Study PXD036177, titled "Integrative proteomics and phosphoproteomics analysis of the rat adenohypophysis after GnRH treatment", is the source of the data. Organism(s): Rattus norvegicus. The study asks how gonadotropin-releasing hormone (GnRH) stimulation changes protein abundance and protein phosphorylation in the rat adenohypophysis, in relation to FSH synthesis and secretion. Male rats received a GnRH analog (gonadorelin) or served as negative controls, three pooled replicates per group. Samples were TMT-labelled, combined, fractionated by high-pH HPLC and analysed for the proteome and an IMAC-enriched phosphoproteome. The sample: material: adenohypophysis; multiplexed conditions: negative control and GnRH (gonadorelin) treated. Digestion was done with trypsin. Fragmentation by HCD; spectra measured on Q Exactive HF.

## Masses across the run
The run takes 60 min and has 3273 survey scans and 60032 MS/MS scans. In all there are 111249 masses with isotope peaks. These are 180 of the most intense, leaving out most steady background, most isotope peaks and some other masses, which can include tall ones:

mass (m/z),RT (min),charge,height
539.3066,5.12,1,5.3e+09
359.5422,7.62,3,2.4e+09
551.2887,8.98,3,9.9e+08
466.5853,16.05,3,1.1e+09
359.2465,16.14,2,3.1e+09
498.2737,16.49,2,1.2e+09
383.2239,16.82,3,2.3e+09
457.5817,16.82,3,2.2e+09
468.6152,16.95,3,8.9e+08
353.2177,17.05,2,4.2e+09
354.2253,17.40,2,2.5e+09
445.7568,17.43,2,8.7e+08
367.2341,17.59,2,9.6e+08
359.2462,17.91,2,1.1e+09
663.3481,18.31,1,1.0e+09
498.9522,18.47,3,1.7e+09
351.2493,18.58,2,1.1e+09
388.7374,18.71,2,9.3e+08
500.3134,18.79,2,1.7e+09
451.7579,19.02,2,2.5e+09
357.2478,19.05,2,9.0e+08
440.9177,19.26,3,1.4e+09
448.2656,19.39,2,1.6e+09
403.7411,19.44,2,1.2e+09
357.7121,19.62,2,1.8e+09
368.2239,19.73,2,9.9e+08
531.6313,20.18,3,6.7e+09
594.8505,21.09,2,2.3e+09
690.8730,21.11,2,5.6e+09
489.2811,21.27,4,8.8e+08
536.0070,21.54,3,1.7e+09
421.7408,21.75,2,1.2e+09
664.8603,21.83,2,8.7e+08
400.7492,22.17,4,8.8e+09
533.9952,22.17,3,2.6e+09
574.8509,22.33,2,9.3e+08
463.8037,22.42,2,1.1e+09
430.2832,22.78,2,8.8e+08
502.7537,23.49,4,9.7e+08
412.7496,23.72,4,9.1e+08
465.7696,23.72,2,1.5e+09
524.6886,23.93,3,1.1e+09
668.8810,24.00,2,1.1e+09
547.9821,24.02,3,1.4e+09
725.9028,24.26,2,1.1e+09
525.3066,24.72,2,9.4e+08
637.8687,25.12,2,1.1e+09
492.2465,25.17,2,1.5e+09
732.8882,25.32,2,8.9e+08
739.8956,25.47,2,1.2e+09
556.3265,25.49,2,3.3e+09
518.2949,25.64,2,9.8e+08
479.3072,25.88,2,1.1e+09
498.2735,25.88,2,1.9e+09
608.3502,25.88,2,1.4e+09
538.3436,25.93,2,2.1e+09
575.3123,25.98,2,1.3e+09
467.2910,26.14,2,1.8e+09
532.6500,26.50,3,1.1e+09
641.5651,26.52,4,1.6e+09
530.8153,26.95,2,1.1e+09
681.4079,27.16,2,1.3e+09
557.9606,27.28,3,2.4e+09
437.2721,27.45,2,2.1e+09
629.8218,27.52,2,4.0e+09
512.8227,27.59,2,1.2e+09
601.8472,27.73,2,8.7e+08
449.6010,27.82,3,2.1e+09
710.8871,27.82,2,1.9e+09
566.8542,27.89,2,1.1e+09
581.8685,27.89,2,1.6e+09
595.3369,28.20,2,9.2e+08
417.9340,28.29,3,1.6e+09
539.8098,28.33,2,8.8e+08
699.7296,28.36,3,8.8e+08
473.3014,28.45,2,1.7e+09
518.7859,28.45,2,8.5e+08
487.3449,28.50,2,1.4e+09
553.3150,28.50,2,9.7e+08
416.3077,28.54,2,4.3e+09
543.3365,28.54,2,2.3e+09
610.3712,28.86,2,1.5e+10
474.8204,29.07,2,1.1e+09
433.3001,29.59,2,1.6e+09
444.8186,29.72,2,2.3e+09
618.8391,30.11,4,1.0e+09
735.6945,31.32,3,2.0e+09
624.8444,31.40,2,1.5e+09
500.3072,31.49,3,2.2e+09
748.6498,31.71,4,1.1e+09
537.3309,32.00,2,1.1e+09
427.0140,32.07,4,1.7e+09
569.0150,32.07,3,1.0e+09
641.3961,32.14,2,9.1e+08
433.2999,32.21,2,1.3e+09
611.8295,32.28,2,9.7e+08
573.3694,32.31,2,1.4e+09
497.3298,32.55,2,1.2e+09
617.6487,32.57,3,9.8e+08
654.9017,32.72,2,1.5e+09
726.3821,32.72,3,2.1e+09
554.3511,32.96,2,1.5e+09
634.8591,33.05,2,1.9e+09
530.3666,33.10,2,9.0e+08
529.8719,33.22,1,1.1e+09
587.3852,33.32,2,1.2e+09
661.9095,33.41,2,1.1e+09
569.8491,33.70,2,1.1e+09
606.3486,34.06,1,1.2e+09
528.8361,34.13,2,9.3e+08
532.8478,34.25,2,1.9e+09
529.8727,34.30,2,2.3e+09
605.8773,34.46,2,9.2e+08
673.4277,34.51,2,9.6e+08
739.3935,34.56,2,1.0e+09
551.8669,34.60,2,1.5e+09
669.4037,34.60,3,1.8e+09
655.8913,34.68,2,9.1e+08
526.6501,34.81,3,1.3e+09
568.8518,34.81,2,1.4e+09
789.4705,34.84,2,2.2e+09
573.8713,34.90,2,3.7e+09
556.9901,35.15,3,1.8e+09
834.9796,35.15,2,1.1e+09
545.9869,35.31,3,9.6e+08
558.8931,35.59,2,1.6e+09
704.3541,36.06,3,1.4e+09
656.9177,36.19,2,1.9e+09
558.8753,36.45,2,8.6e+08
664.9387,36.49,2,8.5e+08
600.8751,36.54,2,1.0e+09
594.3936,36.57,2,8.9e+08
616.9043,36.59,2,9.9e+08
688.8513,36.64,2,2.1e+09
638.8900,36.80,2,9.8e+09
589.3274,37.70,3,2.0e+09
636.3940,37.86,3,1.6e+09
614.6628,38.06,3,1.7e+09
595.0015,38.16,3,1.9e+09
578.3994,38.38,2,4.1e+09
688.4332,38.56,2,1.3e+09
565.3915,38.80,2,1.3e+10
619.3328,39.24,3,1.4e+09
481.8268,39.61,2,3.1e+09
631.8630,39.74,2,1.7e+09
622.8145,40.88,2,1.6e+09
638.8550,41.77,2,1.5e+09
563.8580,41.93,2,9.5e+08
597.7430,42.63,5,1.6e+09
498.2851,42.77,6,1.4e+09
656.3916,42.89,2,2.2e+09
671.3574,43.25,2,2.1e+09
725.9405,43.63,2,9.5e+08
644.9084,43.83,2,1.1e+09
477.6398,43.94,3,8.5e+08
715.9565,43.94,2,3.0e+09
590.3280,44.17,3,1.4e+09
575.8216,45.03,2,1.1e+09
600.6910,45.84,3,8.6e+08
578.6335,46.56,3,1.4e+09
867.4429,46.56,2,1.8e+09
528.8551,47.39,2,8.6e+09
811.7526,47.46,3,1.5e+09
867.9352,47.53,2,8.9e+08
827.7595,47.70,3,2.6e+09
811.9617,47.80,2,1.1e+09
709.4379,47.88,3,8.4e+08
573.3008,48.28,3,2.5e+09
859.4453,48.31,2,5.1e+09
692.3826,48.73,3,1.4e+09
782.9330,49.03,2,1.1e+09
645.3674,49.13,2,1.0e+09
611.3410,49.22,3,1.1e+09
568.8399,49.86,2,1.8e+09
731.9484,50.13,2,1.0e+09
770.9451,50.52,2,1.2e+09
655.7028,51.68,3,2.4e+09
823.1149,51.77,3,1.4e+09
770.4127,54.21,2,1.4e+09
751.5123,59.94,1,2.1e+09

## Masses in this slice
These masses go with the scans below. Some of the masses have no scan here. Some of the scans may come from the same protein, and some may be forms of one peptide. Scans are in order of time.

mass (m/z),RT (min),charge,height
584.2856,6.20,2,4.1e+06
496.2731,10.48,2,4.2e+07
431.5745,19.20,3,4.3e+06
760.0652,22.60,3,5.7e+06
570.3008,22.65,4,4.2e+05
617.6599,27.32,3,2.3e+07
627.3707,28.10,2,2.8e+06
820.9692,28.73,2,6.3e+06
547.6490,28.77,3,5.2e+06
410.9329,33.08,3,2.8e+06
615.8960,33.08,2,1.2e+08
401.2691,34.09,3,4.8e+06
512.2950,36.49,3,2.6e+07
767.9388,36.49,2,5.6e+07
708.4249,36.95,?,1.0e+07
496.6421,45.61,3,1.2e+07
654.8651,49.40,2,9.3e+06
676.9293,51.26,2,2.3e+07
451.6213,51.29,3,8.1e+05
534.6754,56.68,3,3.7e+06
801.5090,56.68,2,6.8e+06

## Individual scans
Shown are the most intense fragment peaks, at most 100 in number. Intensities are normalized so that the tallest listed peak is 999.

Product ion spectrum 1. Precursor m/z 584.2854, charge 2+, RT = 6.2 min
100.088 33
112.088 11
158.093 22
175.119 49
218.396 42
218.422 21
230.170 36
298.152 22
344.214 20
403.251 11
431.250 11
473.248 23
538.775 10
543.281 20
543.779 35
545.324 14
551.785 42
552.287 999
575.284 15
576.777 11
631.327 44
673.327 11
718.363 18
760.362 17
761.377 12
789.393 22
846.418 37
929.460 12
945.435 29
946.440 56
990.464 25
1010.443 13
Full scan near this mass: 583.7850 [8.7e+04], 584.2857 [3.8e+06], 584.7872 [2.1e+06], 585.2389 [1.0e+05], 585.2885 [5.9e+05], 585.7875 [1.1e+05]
Peptide: [TMT6plex]-NSAESAGM[Oxidation]R
Certainty: 90%
Source protein: Xaa-Pro aminopeptidase 1 (Xpnpep1, O54975)
Peak annotations: immonium R-NH3 at 112.09, y1-NH3 at 158.09, y1 at 175.12, cleaved tag at 230.17, b1 at 344.21, a2 at 403.25, b2 at 431.25, y5-CH4SO at 473.25, prec-CH4SO 2+ at 552.29, prec-H2O 2+ at 575.28, b4 at 631.33, y7-CH4SO at 673.33, b5 at 718.36, y8-CH4SO at 760.36, b6 at 789.39, b7 at 846.42, b8-CH4SO at 929.46

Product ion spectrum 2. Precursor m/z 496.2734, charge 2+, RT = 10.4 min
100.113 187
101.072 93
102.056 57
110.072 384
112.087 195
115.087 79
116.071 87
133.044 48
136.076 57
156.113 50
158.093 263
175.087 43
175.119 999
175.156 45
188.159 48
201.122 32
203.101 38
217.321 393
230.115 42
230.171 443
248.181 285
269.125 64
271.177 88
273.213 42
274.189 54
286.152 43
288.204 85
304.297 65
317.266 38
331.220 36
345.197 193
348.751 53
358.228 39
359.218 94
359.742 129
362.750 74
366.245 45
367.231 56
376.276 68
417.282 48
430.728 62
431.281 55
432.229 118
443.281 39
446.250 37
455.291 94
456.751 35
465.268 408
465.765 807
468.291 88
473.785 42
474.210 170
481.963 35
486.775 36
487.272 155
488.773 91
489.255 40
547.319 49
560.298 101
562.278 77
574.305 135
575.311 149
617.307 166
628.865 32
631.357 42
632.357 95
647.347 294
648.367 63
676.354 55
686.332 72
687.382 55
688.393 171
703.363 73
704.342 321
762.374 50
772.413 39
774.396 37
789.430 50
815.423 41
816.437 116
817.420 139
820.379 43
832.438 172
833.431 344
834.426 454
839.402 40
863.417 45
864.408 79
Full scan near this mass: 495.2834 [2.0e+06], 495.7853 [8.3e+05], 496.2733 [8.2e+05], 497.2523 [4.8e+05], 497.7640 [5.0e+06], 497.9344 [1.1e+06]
Peptide: [TMT6plex]-DSGAGSIR
Certainty: 99%
Source protein: ATPase inhibitor, mitochondrial (Atp5if1, Q03344)
Peak annotations: immonium R-NH3 at 112.09, y1-NH3 at 158.09, y1 at 175.12, cleaved tag at 230.17, y2-NH3 at 271.18, y2 at 288.20, b1 at 345.20, b2 at 432.23, prec-H2O 2+ at 487.27, b3 at 489.26, b5 at 617.31, y7 at 647.35, b6-H2O at 686.33, b6 at 704.34, a7 at 789.43, b7 at 817.42

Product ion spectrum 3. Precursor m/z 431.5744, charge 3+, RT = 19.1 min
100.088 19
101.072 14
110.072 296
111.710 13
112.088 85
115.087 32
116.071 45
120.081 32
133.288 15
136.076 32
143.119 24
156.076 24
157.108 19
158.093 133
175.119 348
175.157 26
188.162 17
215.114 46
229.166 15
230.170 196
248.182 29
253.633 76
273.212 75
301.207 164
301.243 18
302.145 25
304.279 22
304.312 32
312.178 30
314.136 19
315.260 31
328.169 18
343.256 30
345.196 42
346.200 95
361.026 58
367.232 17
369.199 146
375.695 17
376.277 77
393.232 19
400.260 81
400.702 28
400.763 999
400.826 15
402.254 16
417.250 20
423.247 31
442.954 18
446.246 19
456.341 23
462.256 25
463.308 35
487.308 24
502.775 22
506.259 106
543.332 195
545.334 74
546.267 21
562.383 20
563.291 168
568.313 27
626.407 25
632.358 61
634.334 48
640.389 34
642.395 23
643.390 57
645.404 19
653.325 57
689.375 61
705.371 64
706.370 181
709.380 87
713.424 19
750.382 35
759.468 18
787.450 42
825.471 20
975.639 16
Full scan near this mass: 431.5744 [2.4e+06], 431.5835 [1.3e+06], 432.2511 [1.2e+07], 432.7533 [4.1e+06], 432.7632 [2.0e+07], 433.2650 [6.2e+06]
Peptide: [TMT6plex]-AELPFHGHR
Certainty: 99%
Source protein: Haloacid dehalogenase-like hydrolase domain-containing 5 (Hdhd5, A0A8I6A520)
Peak annotations: immonium H at 110.07, immonium R-NH3 at 112.09, immonium F at 120.08, y1-H2O at 157.11, y1-NH3 at 158.09, y1 at 175.12, cleaved tag at 230.17, y4 2+ at 253.63, a1 at 273.21, b1 at 301.21, y2 at 312.18, y3 at 369.20, y6 2+ at 375.70, a2 at 402.25, y4 at 506.26, b3 at 543.33, b4 at 640.39, y5 at 653.33, y6 at 750.38, b5 at 787.45

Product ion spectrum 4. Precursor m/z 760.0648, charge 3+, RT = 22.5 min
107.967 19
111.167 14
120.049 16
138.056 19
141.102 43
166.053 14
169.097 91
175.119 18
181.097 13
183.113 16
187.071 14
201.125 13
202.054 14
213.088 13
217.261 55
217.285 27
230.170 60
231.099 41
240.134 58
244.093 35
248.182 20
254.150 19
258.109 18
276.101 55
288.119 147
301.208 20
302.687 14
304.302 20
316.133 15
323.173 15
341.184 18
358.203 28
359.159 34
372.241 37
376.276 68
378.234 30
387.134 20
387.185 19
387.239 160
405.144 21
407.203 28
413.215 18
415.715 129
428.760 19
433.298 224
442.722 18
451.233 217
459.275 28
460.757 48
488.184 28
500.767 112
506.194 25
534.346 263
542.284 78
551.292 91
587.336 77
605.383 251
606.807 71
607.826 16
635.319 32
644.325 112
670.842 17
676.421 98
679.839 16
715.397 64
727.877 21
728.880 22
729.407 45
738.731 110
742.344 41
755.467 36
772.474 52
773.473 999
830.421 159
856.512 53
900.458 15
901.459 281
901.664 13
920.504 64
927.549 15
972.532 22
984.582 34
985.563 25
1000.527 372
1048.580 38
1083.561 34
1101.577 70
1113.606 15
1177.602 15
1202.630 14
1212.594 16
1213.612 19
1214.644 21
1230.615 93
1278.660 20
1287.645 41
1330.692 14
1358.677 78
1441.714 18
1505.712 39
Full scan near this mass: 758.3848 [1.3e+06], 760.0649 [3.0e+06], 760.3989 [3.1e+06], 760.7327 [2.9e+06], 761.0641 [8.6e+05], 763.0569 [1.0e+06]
Peptide: [TMT6plex]-AASQQDAVTEGAM[Oxidation]PAATGK[TMT6plex]
Certainty: 99%
Source protein: Myb-binding protein 1A (Mybbp1a, O35821)
Peak annotations: PA-CO internal at 141.10, PA internal at 169.10, VT-H2O internal at 183.11, DA internal at 187.07, VT internal at 201.13, TE-H2O internal at 213.09, cleaved tag at 230.17, TE internal at 231.10, PAA internal at 240.13, QD internal at 244.09, EGA internal at 258.11, GAM[Oxidation] internal at 276.10, TEG internal at 288.12, b1 at 301.21, AM[Oxidation]P internal at 316.13, PAAT internal at 341.18, TEGA internal at 359.16, b2 at 372.24, y1 at 376.28, y6-H2O 2+ at 378.23, DAVT internal at 387.19, y6 2+ at 387.24, EGAM[Oxidation] internal at 405.14, y7-CH4SO 2+ at 428.76, y2 at 433.30, b3 at 459.28, y7 2+ at 460.76, y3 at 534.35, b4 at 587.34, y4 at 605.38, y5 at 676.42, b5 at 715.40, prec-CH4SO 3+ at 738.73, y6-H2O at 755.47, y6 at 773.47, b6 at 830.42, y7-CH4SO at 856.51, b7 at 901.46, y7 at 920.50, y8-CH4SO at 927.55, a8 at 972.53, b8 at 1000.53, b9-H2O at 1083.56, b9 at 1101.58, y10-CH4SO at 1113.61, y10 at 1177.60, a10 at 1202.63, b10 at 1230.62, y11 at 1278.66, b11 at 1287.65, b12 at 1358.68, b13-CH4SO at 1441.71, b13 at 1505.71

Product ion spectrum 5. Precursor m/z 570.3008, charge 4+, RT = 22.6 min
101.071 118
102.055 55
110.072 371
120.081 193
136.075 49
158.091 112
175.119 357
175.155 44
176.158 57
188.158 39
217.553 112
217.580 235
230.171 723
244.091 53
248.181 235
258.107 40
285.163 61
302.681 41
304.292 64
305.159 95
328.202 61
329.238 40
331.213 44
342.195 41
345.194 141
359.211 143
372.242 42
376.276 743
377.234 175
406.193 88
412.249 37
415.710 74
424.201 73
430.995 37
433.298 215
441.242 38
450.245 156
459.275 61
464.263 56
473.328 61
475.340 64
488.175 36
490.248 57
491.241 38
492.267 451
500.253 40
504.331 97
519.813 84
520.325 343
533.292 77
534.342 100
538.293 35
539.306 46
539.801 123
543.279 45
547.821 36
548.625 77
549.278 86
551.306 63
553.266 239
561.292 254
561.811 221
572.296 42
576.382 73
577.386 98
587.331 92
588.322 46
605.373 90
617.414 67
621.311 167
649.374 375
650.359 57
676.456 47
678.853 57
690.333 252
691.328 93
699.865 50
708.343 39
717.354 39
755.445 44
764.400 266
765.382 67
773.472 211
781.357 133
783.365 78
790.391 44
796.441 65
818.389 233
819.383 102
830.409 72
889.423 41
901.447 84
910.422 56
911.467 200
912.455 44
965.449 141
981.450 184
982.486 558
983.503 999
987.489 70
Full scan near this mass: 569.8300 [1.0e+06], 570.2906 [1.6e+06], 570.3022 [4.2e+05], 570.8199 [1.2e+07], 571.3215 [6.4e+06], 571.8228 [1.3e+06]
Same neutral mass as scan 4, in a different charge state and at about the same time. The peaks in common include scan 4's b4, b6, b7, y1, y2, y3, y4 and y6.
Peptide: [TMT6plex]-AASQQDAVTEGAM[Oxidation]PAATGK[TMT6plex]
Certainty: 99%
Source protein: Myb-binding protein 1A (Mybbp1a, O35821)
Peak annotations: immonium Q at 101.07, immonium E at 102.06, cleaved tag at 230.17, EGA internal at 258.11, b2 at 372.24, y1 at 376.28, y2 at 433.30, b3 at 459.28, y3 at 534.34, b4 at 587.33, y4 at 605.37, y6-H2O at 755.45, y6 at 773.47, b6 at 830.41, b7 at 901.45, b8-NH3 at 983.50
Likely interfering peptide: [TMT6plex]-EMAEQFR, charge 2, m/z 570.29; its peaks: y1 at 175.12, y3 at 450.25, b2 at 490.25, b4 at 690.33, y6 at 781.36, b5 at 818.39, b6 at 965.45

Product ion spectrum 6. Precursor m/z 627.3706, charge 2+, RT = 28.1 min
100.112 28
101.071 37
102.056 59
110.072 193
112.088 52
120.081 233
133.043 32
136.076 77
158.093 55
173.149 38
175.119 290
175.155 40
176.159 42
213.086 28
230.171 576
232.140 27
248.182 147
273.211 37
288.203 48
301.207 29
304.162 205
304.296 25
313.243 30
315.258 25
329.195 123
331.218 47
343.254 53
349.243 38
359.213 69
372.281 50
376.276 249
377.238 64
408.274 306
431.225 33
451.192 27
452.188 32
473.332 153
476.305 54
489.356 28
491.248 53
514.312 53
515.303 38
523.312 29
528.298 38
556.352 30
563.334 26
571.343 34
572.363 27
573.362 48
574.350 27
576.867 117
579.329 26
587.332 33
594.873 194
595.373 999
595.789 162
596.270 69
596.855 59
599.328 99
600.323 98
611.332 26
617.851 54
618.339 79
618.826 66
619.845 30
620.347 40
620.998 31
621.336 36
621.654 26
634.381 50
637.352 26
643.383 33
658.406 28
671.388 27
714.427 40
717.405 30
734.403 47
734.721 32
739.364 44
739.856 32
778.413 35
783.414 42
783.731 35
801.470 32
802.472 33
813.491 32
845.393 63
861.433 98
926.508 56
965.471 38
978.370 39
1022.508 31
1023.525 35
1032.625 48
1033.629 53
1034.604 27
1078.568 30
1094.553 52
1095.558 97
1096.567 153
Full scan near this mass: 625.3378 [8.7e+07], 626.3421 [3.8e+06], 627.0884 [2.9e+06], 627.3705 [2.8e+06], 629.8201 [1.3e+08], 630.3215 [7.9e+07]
Peptide: [TMT6plex]-FVSAM[Oxidation]PK[TMT6plex]
Certainty: 90%
Source protein: GTPase activating protein and VPS9 domains 1 (Gapvd1, A0A8I5Y674)
Peak annotations: immonium F at 120.08, cleaved tag at 230.17, a1 at 349.24, y1 at 376.28, b1 at 377.24, y2 at 473.33, b2 at 476.31, b3 at 563.33, prec-CH4SO 2+ at 595.37, b4 at 634.38

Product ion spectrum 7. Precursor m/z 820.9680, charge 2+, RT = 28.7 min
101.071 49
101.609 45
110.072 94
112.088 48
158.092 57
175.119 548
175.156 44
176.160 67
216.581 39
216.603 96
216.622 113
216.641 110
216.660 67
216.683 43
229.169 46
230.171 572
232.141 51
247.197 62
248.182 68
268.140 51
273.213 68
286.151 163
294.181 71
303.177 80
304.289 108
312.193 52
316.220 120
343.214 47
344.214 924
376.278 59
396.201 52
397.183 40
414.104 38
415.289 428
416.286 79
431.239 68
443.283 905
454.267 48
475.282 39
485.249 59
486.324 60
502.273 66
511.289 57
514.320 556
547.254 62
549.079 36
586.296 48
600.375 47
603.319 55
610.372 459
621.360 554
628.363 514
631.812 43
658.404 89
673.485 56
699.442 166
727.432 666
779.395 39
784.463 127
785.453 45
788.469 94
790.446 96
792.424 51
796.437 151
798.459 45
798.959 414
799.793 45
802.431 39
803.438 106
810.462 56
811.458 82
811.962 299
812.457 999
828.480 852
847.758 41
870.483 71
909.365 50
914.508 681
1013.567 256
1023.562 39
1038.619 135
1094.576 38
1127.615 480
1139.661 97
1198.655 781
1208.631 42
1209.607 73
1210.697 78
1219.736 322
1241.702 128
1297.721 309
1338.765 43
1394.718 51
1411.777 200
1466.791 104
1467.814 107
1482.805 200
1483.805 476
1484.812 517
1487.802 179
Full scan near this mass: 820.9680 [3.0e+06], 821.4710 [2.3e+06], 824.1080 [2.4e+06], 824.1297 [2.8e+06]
Peptide: [TMT6plex]-NVANVTPLTAQQR
Certainty: 99%
Source protein: Myb-binding protein 1A (Mybbp1a, O35821)
Peak annotations: immonium Q at 101.07, immonium R-NH3 at 112.09, y1-NH3 at 158.09, y1 at 175.12, cleaved tag at 230.17, y2-NH3 at 286.15, TPL-H2O internal at 294.18, y2 at 303.18, TPL internal at 312.19, a1 at 316.22, b1 at 344.21, a2 at 415.29, y3 at 431.24, b2 at 443.28, y4-NH3 at 485.25, a3 at 486.32, y4 at 502.27, PLTAQ internal at 511.29, b3 at 514.32, y5-NH3 at 586.30, y5 at 603.32, b4 at 628.36, a5 at 699.44, b5 at 727.43, y7-NH3 at 796.44, b6-H2O at 810.46, b6-NH3 at 811.46, prec-H2O 2+ at 811.96, prec-NH3 2+ at 812.46, b6 at 828.48, y8 at 914.51, y9 at 1013.57, b8 at 1038.62, y10 at 1127.62, b9 at 1139.66, y11 at 1198.66, b10 at 1210.70, y12 at 1297.72, b11 at 1338.77

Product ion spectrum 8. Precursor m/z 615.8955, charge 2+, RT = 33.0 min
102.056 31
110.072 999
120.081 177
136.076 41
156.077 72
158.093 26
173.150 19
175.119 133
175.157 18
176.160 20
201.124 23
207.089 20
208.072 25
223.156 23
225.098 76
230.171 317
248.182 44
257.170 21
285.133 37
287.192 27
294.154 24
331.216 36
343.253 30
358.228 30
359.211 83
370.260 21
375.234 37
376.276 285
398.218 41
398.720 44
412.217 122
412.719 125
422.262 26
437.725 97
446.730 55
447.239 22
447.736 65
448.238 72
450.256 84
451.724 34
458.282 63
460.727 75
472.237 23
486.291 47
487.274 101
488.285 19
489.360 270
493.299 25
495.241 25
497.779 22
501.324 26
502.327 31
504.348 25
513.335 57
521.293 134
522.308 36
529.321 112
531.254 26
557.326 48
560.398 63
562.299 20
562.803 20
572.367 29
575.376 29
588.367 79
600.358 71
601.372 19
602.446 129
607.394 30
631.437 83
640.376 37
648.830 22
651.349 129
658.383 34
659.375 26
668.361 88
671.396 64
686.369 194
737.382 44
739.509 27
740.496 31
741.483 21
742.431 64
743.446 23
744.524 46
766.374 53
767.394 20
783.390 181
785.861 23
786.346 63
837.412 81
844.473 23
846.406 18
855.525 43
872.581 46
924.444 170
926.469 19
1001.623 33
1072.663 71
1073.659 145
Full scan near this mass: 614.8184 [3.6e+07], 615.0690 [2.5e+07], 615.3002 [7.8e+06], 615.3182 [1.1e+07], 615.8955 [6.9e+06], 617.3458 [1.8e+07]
Peptide: [TMT6plex]-EQLAALK[TMT6plex]
Certainty: 95%
Source protein: ATPase inhibitor, mitochondrial (Atp5if1, Q03344)
Peak annotations: immonium E at 102.06, cleaved tag at 230.17, a1 at 331.22, b1 at 359.21, y1 at 376.28, b2 at 487.27, y2 at 489.36, y3 at 560.40, a3 at 572.37, b3 at 600.36, y4 at 631.44, b4 at 671.40, b5 at 742.43, y5 at 744.52, b6 at 855.53, y6 at 872.58

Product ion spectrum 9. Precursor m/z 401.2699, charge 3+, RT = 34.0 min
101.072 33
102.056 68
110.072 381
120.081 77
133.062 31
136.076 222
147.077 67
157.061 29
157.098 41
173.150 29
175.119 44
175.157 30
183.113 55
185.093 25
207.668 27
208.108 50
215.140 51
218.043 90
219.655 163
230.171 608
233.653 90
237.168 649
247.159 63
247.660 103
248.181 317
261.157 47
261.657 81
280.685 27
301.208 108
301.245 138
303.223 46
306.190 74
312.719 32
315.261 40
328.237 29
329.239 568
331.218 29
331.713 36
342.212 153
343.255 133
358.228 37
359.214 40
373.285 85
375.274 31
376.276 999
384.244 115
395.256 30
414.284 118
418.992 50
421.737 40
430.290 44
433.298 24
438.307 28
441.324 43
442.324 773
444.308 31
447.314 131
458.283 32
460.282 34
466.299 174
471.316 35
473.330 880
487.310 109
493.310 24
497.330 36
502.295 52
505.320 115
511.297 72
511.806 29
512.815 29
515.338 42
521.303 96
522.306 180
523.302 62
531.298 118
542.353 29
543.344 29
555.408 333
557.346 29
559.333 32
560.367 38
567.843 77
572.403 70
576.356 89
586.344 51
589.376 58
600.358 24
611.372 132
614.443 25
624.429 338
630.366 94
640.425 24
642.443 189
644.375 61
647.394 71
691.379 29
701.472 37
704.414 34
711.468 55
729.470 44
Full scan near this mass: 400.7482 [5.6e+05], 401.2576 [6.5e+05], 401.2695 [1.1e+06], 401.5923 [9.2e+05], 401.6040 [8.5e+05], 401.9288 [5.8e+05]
Peptide: [TMT6plex]-VILSSPK[TMT6plex]
Certainty: 75%
Competing matches: [TMT6plex]-VLISSPK[TMT6plex], 20%
Mass alone cannot separate the I and L versions.
Source protein: Myb-binding protein 1A (Mybbp1a, O35821)
Peak annotations (top candidate): SP-CO internal at 157.10, SP internal at 185.09, cleaved tag at 230.17, y2 2+ at 237.17, y3 2+ at 280.69, a1 at 301.25, b1 at 329.24, y1 at 376.28, b2 at 442.32, y2 at 473.33, y3-H2O at 542.35, b3 at 555.41, y3 at 560.37, a4 at 614.44, b4-H2O at 624.43, y4-NH3 at 630.37, b4 at 642.44, y4 at 647.39, b5-H2O at 711.47, b5 at 729.47

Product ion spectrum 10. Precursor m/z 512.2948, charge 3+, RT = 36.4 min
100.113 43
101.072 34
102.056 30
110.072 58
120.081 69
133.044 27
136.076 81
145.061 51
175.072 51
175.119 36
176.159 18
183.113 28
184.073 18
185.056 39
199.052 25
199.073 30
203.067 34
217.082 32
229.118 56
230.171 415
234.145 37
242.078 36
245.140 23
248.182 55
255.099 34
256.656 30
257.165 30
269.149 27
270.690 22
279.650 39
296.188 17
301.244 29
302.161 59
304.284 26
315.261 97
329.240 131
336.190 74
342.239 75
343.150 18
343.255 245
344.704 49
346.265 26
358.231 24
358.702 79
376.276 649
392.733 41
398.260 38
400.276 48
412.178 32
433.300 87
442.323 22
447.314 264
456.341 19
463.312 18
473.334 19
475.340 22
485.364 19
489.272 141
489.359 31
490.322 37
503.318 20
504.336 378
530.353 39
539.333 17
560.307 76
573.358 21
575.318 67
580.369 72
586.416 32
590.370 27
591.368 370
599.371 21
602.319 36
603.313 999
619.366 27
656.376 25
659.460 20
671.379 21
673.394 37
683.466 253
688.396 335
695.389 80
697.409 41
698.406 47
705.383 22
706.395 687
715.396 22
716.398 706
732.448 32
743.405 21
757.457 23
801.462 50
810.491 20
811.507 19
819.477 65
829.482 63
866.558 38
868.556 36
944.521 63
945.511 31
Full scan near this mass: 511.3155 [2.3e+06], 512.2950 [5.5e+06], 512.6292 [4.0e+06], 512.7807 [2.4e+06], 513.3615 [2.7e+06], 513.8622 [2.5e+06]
Peptide: [TMT6plex]-VC[Carbamidomethyl]NLIDSGAK[TMT6plex]
Certainty: 99%
Source protein: Methylmalonate-semialdehyde/malonate-semialdehyde dehydrogenase [acylating], mitochondrial (Aldh6a1, Q02253)
Peak annotations: immonium C(cam) at 133.04, SG internal at 145.06, DS-CO internal at 175.07, DS-H2O internal at 185.06, DS internal at 203.07, ID internal at 229.12, cleaved tag at 230.17, y4 2+ at 296.19, a1 at 301.24, b1 at 329.24, y1 at 376.28, y2 at 447.31, b2 at 489.27, y3 at 504.34, y4-H2O at 573.36, a3 at 575.32, y4 at 591.37, b3 at 603.31, y5 at 706.40, b4 at 716.40, y6-H2O at 801.46, y6 at 819.48, b5 at 829.48

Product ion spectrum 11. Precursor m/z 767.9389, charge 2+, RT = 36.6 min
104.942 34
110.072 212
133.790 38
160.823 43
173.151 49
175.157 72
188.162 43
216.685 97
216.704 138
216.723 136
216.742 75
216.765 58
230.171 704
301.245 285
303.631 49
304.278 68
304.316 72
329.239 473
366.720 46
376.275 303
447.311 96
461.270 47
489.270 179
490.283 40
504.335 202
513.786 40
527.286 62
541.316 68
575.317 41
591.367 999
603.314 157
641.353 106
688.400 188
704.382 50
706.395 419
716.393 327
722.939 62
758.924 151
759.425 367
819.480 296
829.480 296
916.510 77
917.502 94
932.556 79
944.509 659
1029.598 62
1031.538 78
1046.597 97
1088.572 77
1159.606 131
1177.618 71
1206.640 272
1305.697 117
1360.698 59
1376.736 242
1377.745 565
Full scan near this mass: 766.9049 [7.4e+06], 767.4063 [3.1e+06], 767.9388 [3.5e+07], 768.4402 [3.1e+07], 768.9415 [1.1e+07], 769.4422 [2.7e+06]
The same neutral mass as scan 10, in a different charge state and at about the same time. Shared peaks include scan 10's b4, b5, y1, y2, y3, y4, y5 and y6.
Peptide: [TMT6plex]-VC[Carbamidomethyl]NLIDSGAK[TMT6plex]
Certainty: 99%
Source protein: Methylmalonate-semialdehyde/malonate-semialdehyde dehydrogenase [acylating], mitochondrial (Aldh6a1, Q02253)
Peak annotations: cleaved tag at 230.17, a1 at 301.25, b1 at 329.24, y1 at 376.28, y2 at 447.31, a2 at 461.27, b2 at 489.27, y3 at 504.34, a3 at 575.32, y4 at 591.37, b3 at 603.31, a4 at 688.40, y5 at 706.40, b4 at 716.39, prec-H2O 2+ at 758.92, prec-NH3 2+ at 759.43, y6 at 819.48, b5 at 829.48, a6 at 916.51, y7 at 932.56, b6 at 944.51, b7 at 1031.54, y8 at 1046.60, b8 at 1088.57, b9 at 1159.61, y9 at 1206.64

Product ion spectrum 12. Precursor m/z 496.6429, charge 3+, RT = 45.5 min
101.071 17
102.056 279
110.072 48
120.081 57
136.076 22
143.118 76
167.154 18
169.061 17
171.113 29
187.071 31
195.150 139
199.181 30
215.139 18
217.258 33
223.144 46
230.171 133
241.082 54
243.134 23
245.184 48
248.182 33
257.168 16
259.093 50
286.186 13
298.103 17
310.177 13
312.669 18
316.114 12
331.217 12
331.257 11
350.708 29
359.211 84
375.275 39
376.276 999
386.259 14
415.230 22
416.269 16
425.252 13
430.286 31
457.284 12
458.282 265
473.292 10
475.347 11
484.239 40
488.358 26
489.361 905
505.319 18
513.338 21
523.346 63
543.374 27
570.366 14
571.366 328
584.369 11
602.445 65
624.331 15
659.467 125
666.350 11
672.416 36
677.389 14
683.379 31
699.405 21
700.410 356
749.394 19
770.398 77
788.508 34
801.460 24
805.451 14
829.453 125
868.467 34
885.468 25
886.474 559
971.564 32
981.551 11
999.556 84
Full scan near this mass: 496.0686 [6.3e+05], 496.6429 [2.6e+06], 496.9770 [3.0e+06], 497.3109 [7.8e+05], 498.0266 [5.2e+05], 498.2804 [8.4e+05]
Peptide: [TMT6plex]-EVLEEGLLK[TMT6plex]
Certainty: 99%
Source protein: Myb-binding protein 1A (Mybbp1a, O35821)
Peak annotations: immonium E at 102.06, GL-CO internal at 143.12, EG-H2O internal at 169.06, GL internal at 171.11, EG internal at 187.07, LE-CO internal at 215.14, cleaved tag at 230.17, EE-H2O internal at 241.08, LE internal at 243.13, y2 2+ at 245.18, EE internal at 259.09, EEG-H2O internal at 298.10, EEG internal at 316.11, a1 at 331.22, b1 at 359.21, y1 at 376.28, a2 at 430.29, b2 at 458.28, y2 at 489.36, a3 at 543.37, b3 at 571.37, y3 at 602.45, y4 at 659.47, a4 at 672.42, b4 at 700.41, y5 at 788.51, a5 at 801.46, b5 at 829.45, b6-H2O at 868.47, b6 at 886.47, a7 at 971.56, b7-H2O at 981.55, b7 at 999.56

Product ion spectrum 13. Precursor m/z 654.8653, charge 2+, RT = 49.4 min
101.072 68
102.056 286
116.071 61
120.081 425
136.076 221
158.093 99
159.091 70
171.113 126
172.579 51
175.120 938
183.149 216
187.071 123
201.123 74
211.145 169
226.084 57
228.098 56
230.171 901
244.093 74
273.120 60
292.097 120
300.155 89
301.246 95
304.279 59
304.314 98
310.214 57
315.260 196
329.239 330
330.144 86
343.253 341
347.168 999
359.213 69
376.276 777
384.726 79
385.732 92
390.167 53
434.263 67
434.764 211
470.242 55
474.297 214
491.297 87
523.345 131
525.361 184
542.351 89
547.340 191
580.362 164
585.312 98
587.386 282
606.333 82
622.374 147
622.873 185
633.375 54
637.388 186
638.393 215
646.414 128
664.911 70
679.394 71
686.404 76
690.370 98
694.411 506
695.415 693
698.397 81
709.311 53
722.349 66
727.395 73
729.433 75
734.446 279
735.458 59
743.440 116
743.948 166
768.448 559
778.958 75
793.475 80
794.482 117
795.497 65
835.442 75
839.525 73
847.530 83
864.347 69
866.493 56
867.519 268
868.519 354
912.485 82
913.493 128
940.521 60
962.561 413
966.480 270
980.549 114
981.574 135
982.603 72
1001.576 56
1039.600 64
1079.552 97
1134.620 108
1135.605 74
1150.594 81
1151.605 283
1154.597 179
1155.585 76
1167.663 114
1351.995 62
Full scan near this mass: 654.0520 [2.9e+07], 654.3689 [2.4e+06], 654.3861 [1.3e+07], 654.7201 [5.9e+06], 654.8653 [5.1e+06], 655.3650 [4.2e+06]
Peptide: [TMT6plex]-IMLFIDGDR
Certainty: 99%
Source protein: Xaa-Pro aminopeptidase 1 (Xpnpep1, O54975)
Peak annotations: immonium F at 120.08, y1-NH3 at 158.09, y1 at 175.12, cleaved tag at 230.17, y2-NH3 at 273.12, a1 at 315.26, y3-NH3 at 330.14, b1 at 343.25, y3 at 347.17, b2 at 474.30, b3 at 587.39, y6 at 722.35, b4 at 734.45, y7 at 835.44, b5 at 847.53, b6 at 962.56, y8 at 966.48, b7-H2O at 1001.58, b8 at 1134.62
Likely interfering peptide: [TMT6plex]-VPVENVLGEVGGGFK[TMT6plex], charge 3, m/z 653.72; its peaks: y1 at 376.28, y2 at 523.35, b3 at 525.36, y4 at 637.39, y5 at 694.41, b5 at 768.45, y6 at 793.48, b6 at 867.52

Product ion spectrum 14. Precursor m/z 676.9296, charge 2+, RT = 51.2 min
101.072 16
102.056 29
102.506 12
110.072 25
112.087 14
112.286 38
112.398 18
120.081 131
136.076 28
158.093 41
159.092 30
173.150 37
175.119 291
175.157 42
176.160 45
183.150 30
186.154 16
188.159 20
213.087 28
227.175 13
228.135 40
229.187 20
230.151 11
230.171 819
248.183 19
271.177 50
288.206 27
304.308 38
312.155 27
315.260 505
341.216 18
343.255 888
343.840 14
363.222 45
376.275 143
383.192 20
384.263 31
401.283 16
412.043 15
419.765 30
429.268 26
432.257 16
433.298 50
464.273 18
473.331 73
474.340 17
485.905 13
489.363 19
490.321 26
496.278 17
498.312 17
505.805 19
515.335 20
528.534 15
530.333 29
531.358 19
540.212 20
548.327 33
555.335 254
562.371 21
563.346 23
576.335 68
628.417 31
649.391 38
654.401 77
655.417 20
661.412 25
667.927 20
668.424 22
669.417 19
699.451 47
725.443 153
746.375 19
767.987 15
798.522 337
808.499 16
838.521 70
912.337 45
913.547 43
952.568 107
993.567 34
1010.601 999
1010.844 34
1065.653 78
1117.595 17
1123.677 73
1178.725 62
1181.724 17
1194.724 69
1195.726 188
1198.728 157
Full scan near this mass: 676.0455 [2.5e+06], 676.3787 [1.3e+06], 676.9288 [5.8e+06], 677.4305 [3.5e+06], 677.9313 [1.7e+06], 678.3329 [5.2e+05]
Peptide: [TMT6plex]-LPDVALNLLR
Certainty: 99%
Source protein: Myb-binding protein 1A (Mybbp1a, O35821)
Peak annotations: immonium R-NH3 at 112.09, y1-NH3 at 158.09, y1 at 175.12, PD internal at 213.09, LL internal at 227.18, LN internal at 228.14, cleaved tag at 230.17, y2-NH3 at 271.18, y2 at 288.21, PDV internal at 312.16, a1 at 315.26, b1 at 343.26, PDVA internal at 383.19, y3-NH3 at 384.26, y3 at 401.28, PDVAL internal at 496.28, y9 2+ at 505.81, y4 at 515.34, b3 at 555.34, y5 at 628.42, b4 at 654.40, prec-H2O 2+ at 667.93, prec-NH3 2+ at 668.42, y6 at 699.45, b5 at 725.44, y7 at 798.52, b6 at 838.52, y8 at 913.55, b7 at 952.57, y9-NH3 at 993.57, y9 at 1010.60, b8 at 1065.65, b9 at 1178.73

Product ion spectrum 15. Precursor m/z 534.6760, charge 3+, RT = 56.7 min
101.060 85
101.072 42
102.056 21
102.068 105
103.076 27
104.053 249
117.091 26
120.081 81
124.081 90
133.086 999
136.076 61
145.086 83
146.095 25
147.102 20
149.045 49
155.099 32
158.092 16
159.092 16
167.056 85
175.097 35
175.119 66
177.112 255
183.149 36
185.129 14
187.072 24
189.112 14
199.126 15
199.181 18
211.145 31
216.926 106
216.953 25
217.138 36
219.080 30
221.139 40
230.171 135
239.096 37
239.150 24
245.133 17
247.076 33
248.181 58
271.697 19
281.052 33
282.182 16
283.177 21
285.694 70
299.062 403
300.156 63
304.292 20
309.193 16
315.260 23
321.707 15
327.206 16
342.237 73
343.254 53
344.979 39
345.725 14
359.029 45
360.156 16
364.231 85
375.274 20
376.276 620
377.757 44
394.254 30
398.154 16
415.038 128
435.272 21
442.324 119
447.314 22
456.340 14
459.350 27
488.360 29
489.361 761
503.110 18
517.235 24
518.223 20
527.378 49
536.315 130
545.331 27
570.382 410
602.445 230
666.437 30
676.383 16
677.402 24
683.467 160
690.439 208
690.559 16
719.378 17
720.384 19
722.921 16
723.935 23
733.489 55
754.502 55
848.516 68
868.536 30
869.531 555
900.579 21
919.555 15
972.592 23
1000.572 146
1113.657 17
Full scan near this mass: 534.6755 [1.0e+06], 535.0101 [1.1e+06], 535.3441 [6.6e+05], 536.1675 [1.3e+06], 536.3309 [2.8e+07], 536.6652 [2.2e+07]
Peptide: [TMT6plex]-LVQLADMLLK[TMT6plex]
Certainty: 99%
Source protein: Myb-binding protein 1A (Mybbp1a, O35821)
Peak annotations: immonium Q at 101.07, immonium M at 104.05, LA internal at 185.13, AD internal at 187.07, ML-CO internal at 217.14, DM-CO internal at 219.08, cleaved tag at 230.17, ML internal at 245.13, DM internal at 247.08, LAD internal at 300.16, a1 at 315.26, b1 at 343.25, y1 at 376.28, b2 at 442.32, y2 at 489.36, b3 at 570.38, y3 at 602.45, b4-NH3 at 666.44, b4 at 683.47, y4 at 733.49, b5 at 754.50, y5 at 848.52, b6 at 869.53, y6 at 919.56, b7 at 1000.57, b8 at 1113.66

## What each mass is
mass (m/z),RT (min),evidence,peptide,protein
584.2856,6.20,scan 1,[TMT6plex]-NSAESAGM[Oxidation]R,Xpnpep1
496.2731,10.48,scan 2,[TMT6plex]-DSGAGSIR,Atp5if1
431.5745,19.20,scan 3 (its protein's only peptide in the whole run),[TMT6plex]-AELPFHGHR,Hdhd5 (rests on one peptide)
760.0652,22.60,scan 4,[TMT6plex]-AASQQDAVTEGAM[Oxidation]PAATGK[TMT6plex],Mybbp1a
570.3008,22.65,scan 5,[TMT6plex]-AASQQDAVTEGAM[Oxidation]PAATGK[TMT6plex],Mybbp1a
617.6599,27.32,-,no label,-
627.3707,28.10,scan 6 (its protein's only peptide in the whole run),[TMT6plex]-FVSAM[Oxidation]PK[TMT6plex],Gapvd1 (rests on one peptide)
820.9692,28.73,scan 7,[TMT6plex]-NVANVTPLTAQQR,Mybbp1a
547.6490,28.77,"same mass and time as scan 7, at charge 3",[TMT6plex]-NVANVTPLTAQQR,Mybbp1a
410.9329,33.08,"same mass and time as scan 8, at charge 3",[TMT6plex]-EQLAALK[TMT6plex],Atp5if1
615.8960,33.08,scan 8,[TMT6plex]-EQLAALK[TMT6plex],Atp5if1
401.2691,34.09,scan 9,[TMT6plex]-VILSSPK[TMT6plex] (I or L uncertain),Mybbp1a
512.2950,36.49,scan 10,[TMT6plex]-VC[Carbamidomethyl]NLIDSGAK[TMT6plex],Aldh6a1
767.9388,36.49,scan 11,[TMT6plex]-VC[Carbamidomethyl]NLIDSGAK[TMT6plex],Aldh6a1
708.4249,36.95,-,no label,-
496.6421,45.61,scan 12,[TMT6plex]-EVLEEGLLK[TMT6plex],Mybbp1a
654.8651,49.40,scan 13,[TMT6plex]-IMLFIDGDR,Xpnpep1
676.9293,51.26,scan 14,[TMT6plex]-LPDVALNLLR,Mybbp1a
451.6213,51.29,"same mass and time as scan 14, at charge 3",[TMT6plex]-LPDVALNLLR,Mybbp1a
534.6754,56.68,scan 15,[TMT6plex]-LVQLADMLLK[TMT6plex],Mybbp1a
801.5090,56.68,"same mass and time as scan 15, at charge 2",[TMT6plex]-LVQLADMLLK[TMT6plex],Mybbp1a

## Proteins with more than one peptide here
- Scans 1 and 13: 2 peptides of Xaa-Pro aminopeptidase 1 (Xpnpep1, O54975). These scans cover residues 233-241 and 323-331 of its 623 residues.
- Scans 2 and 8: 2 peptides of ATPase inhibitor, mitochondrial (Atp5if1, Q03344). These scans cover residues 34-41 and 65-71 of its 107 residues.
- Scans 4, 5, 7, 9, 12, 14 and 15: 6 peptides of Myb-binding protein 1A (Mybbp1a, O35821). These scans cover residues 205-211, 262-271, 285-293, 543-552, 556-568 and 1198-1216 of its 1344 residues.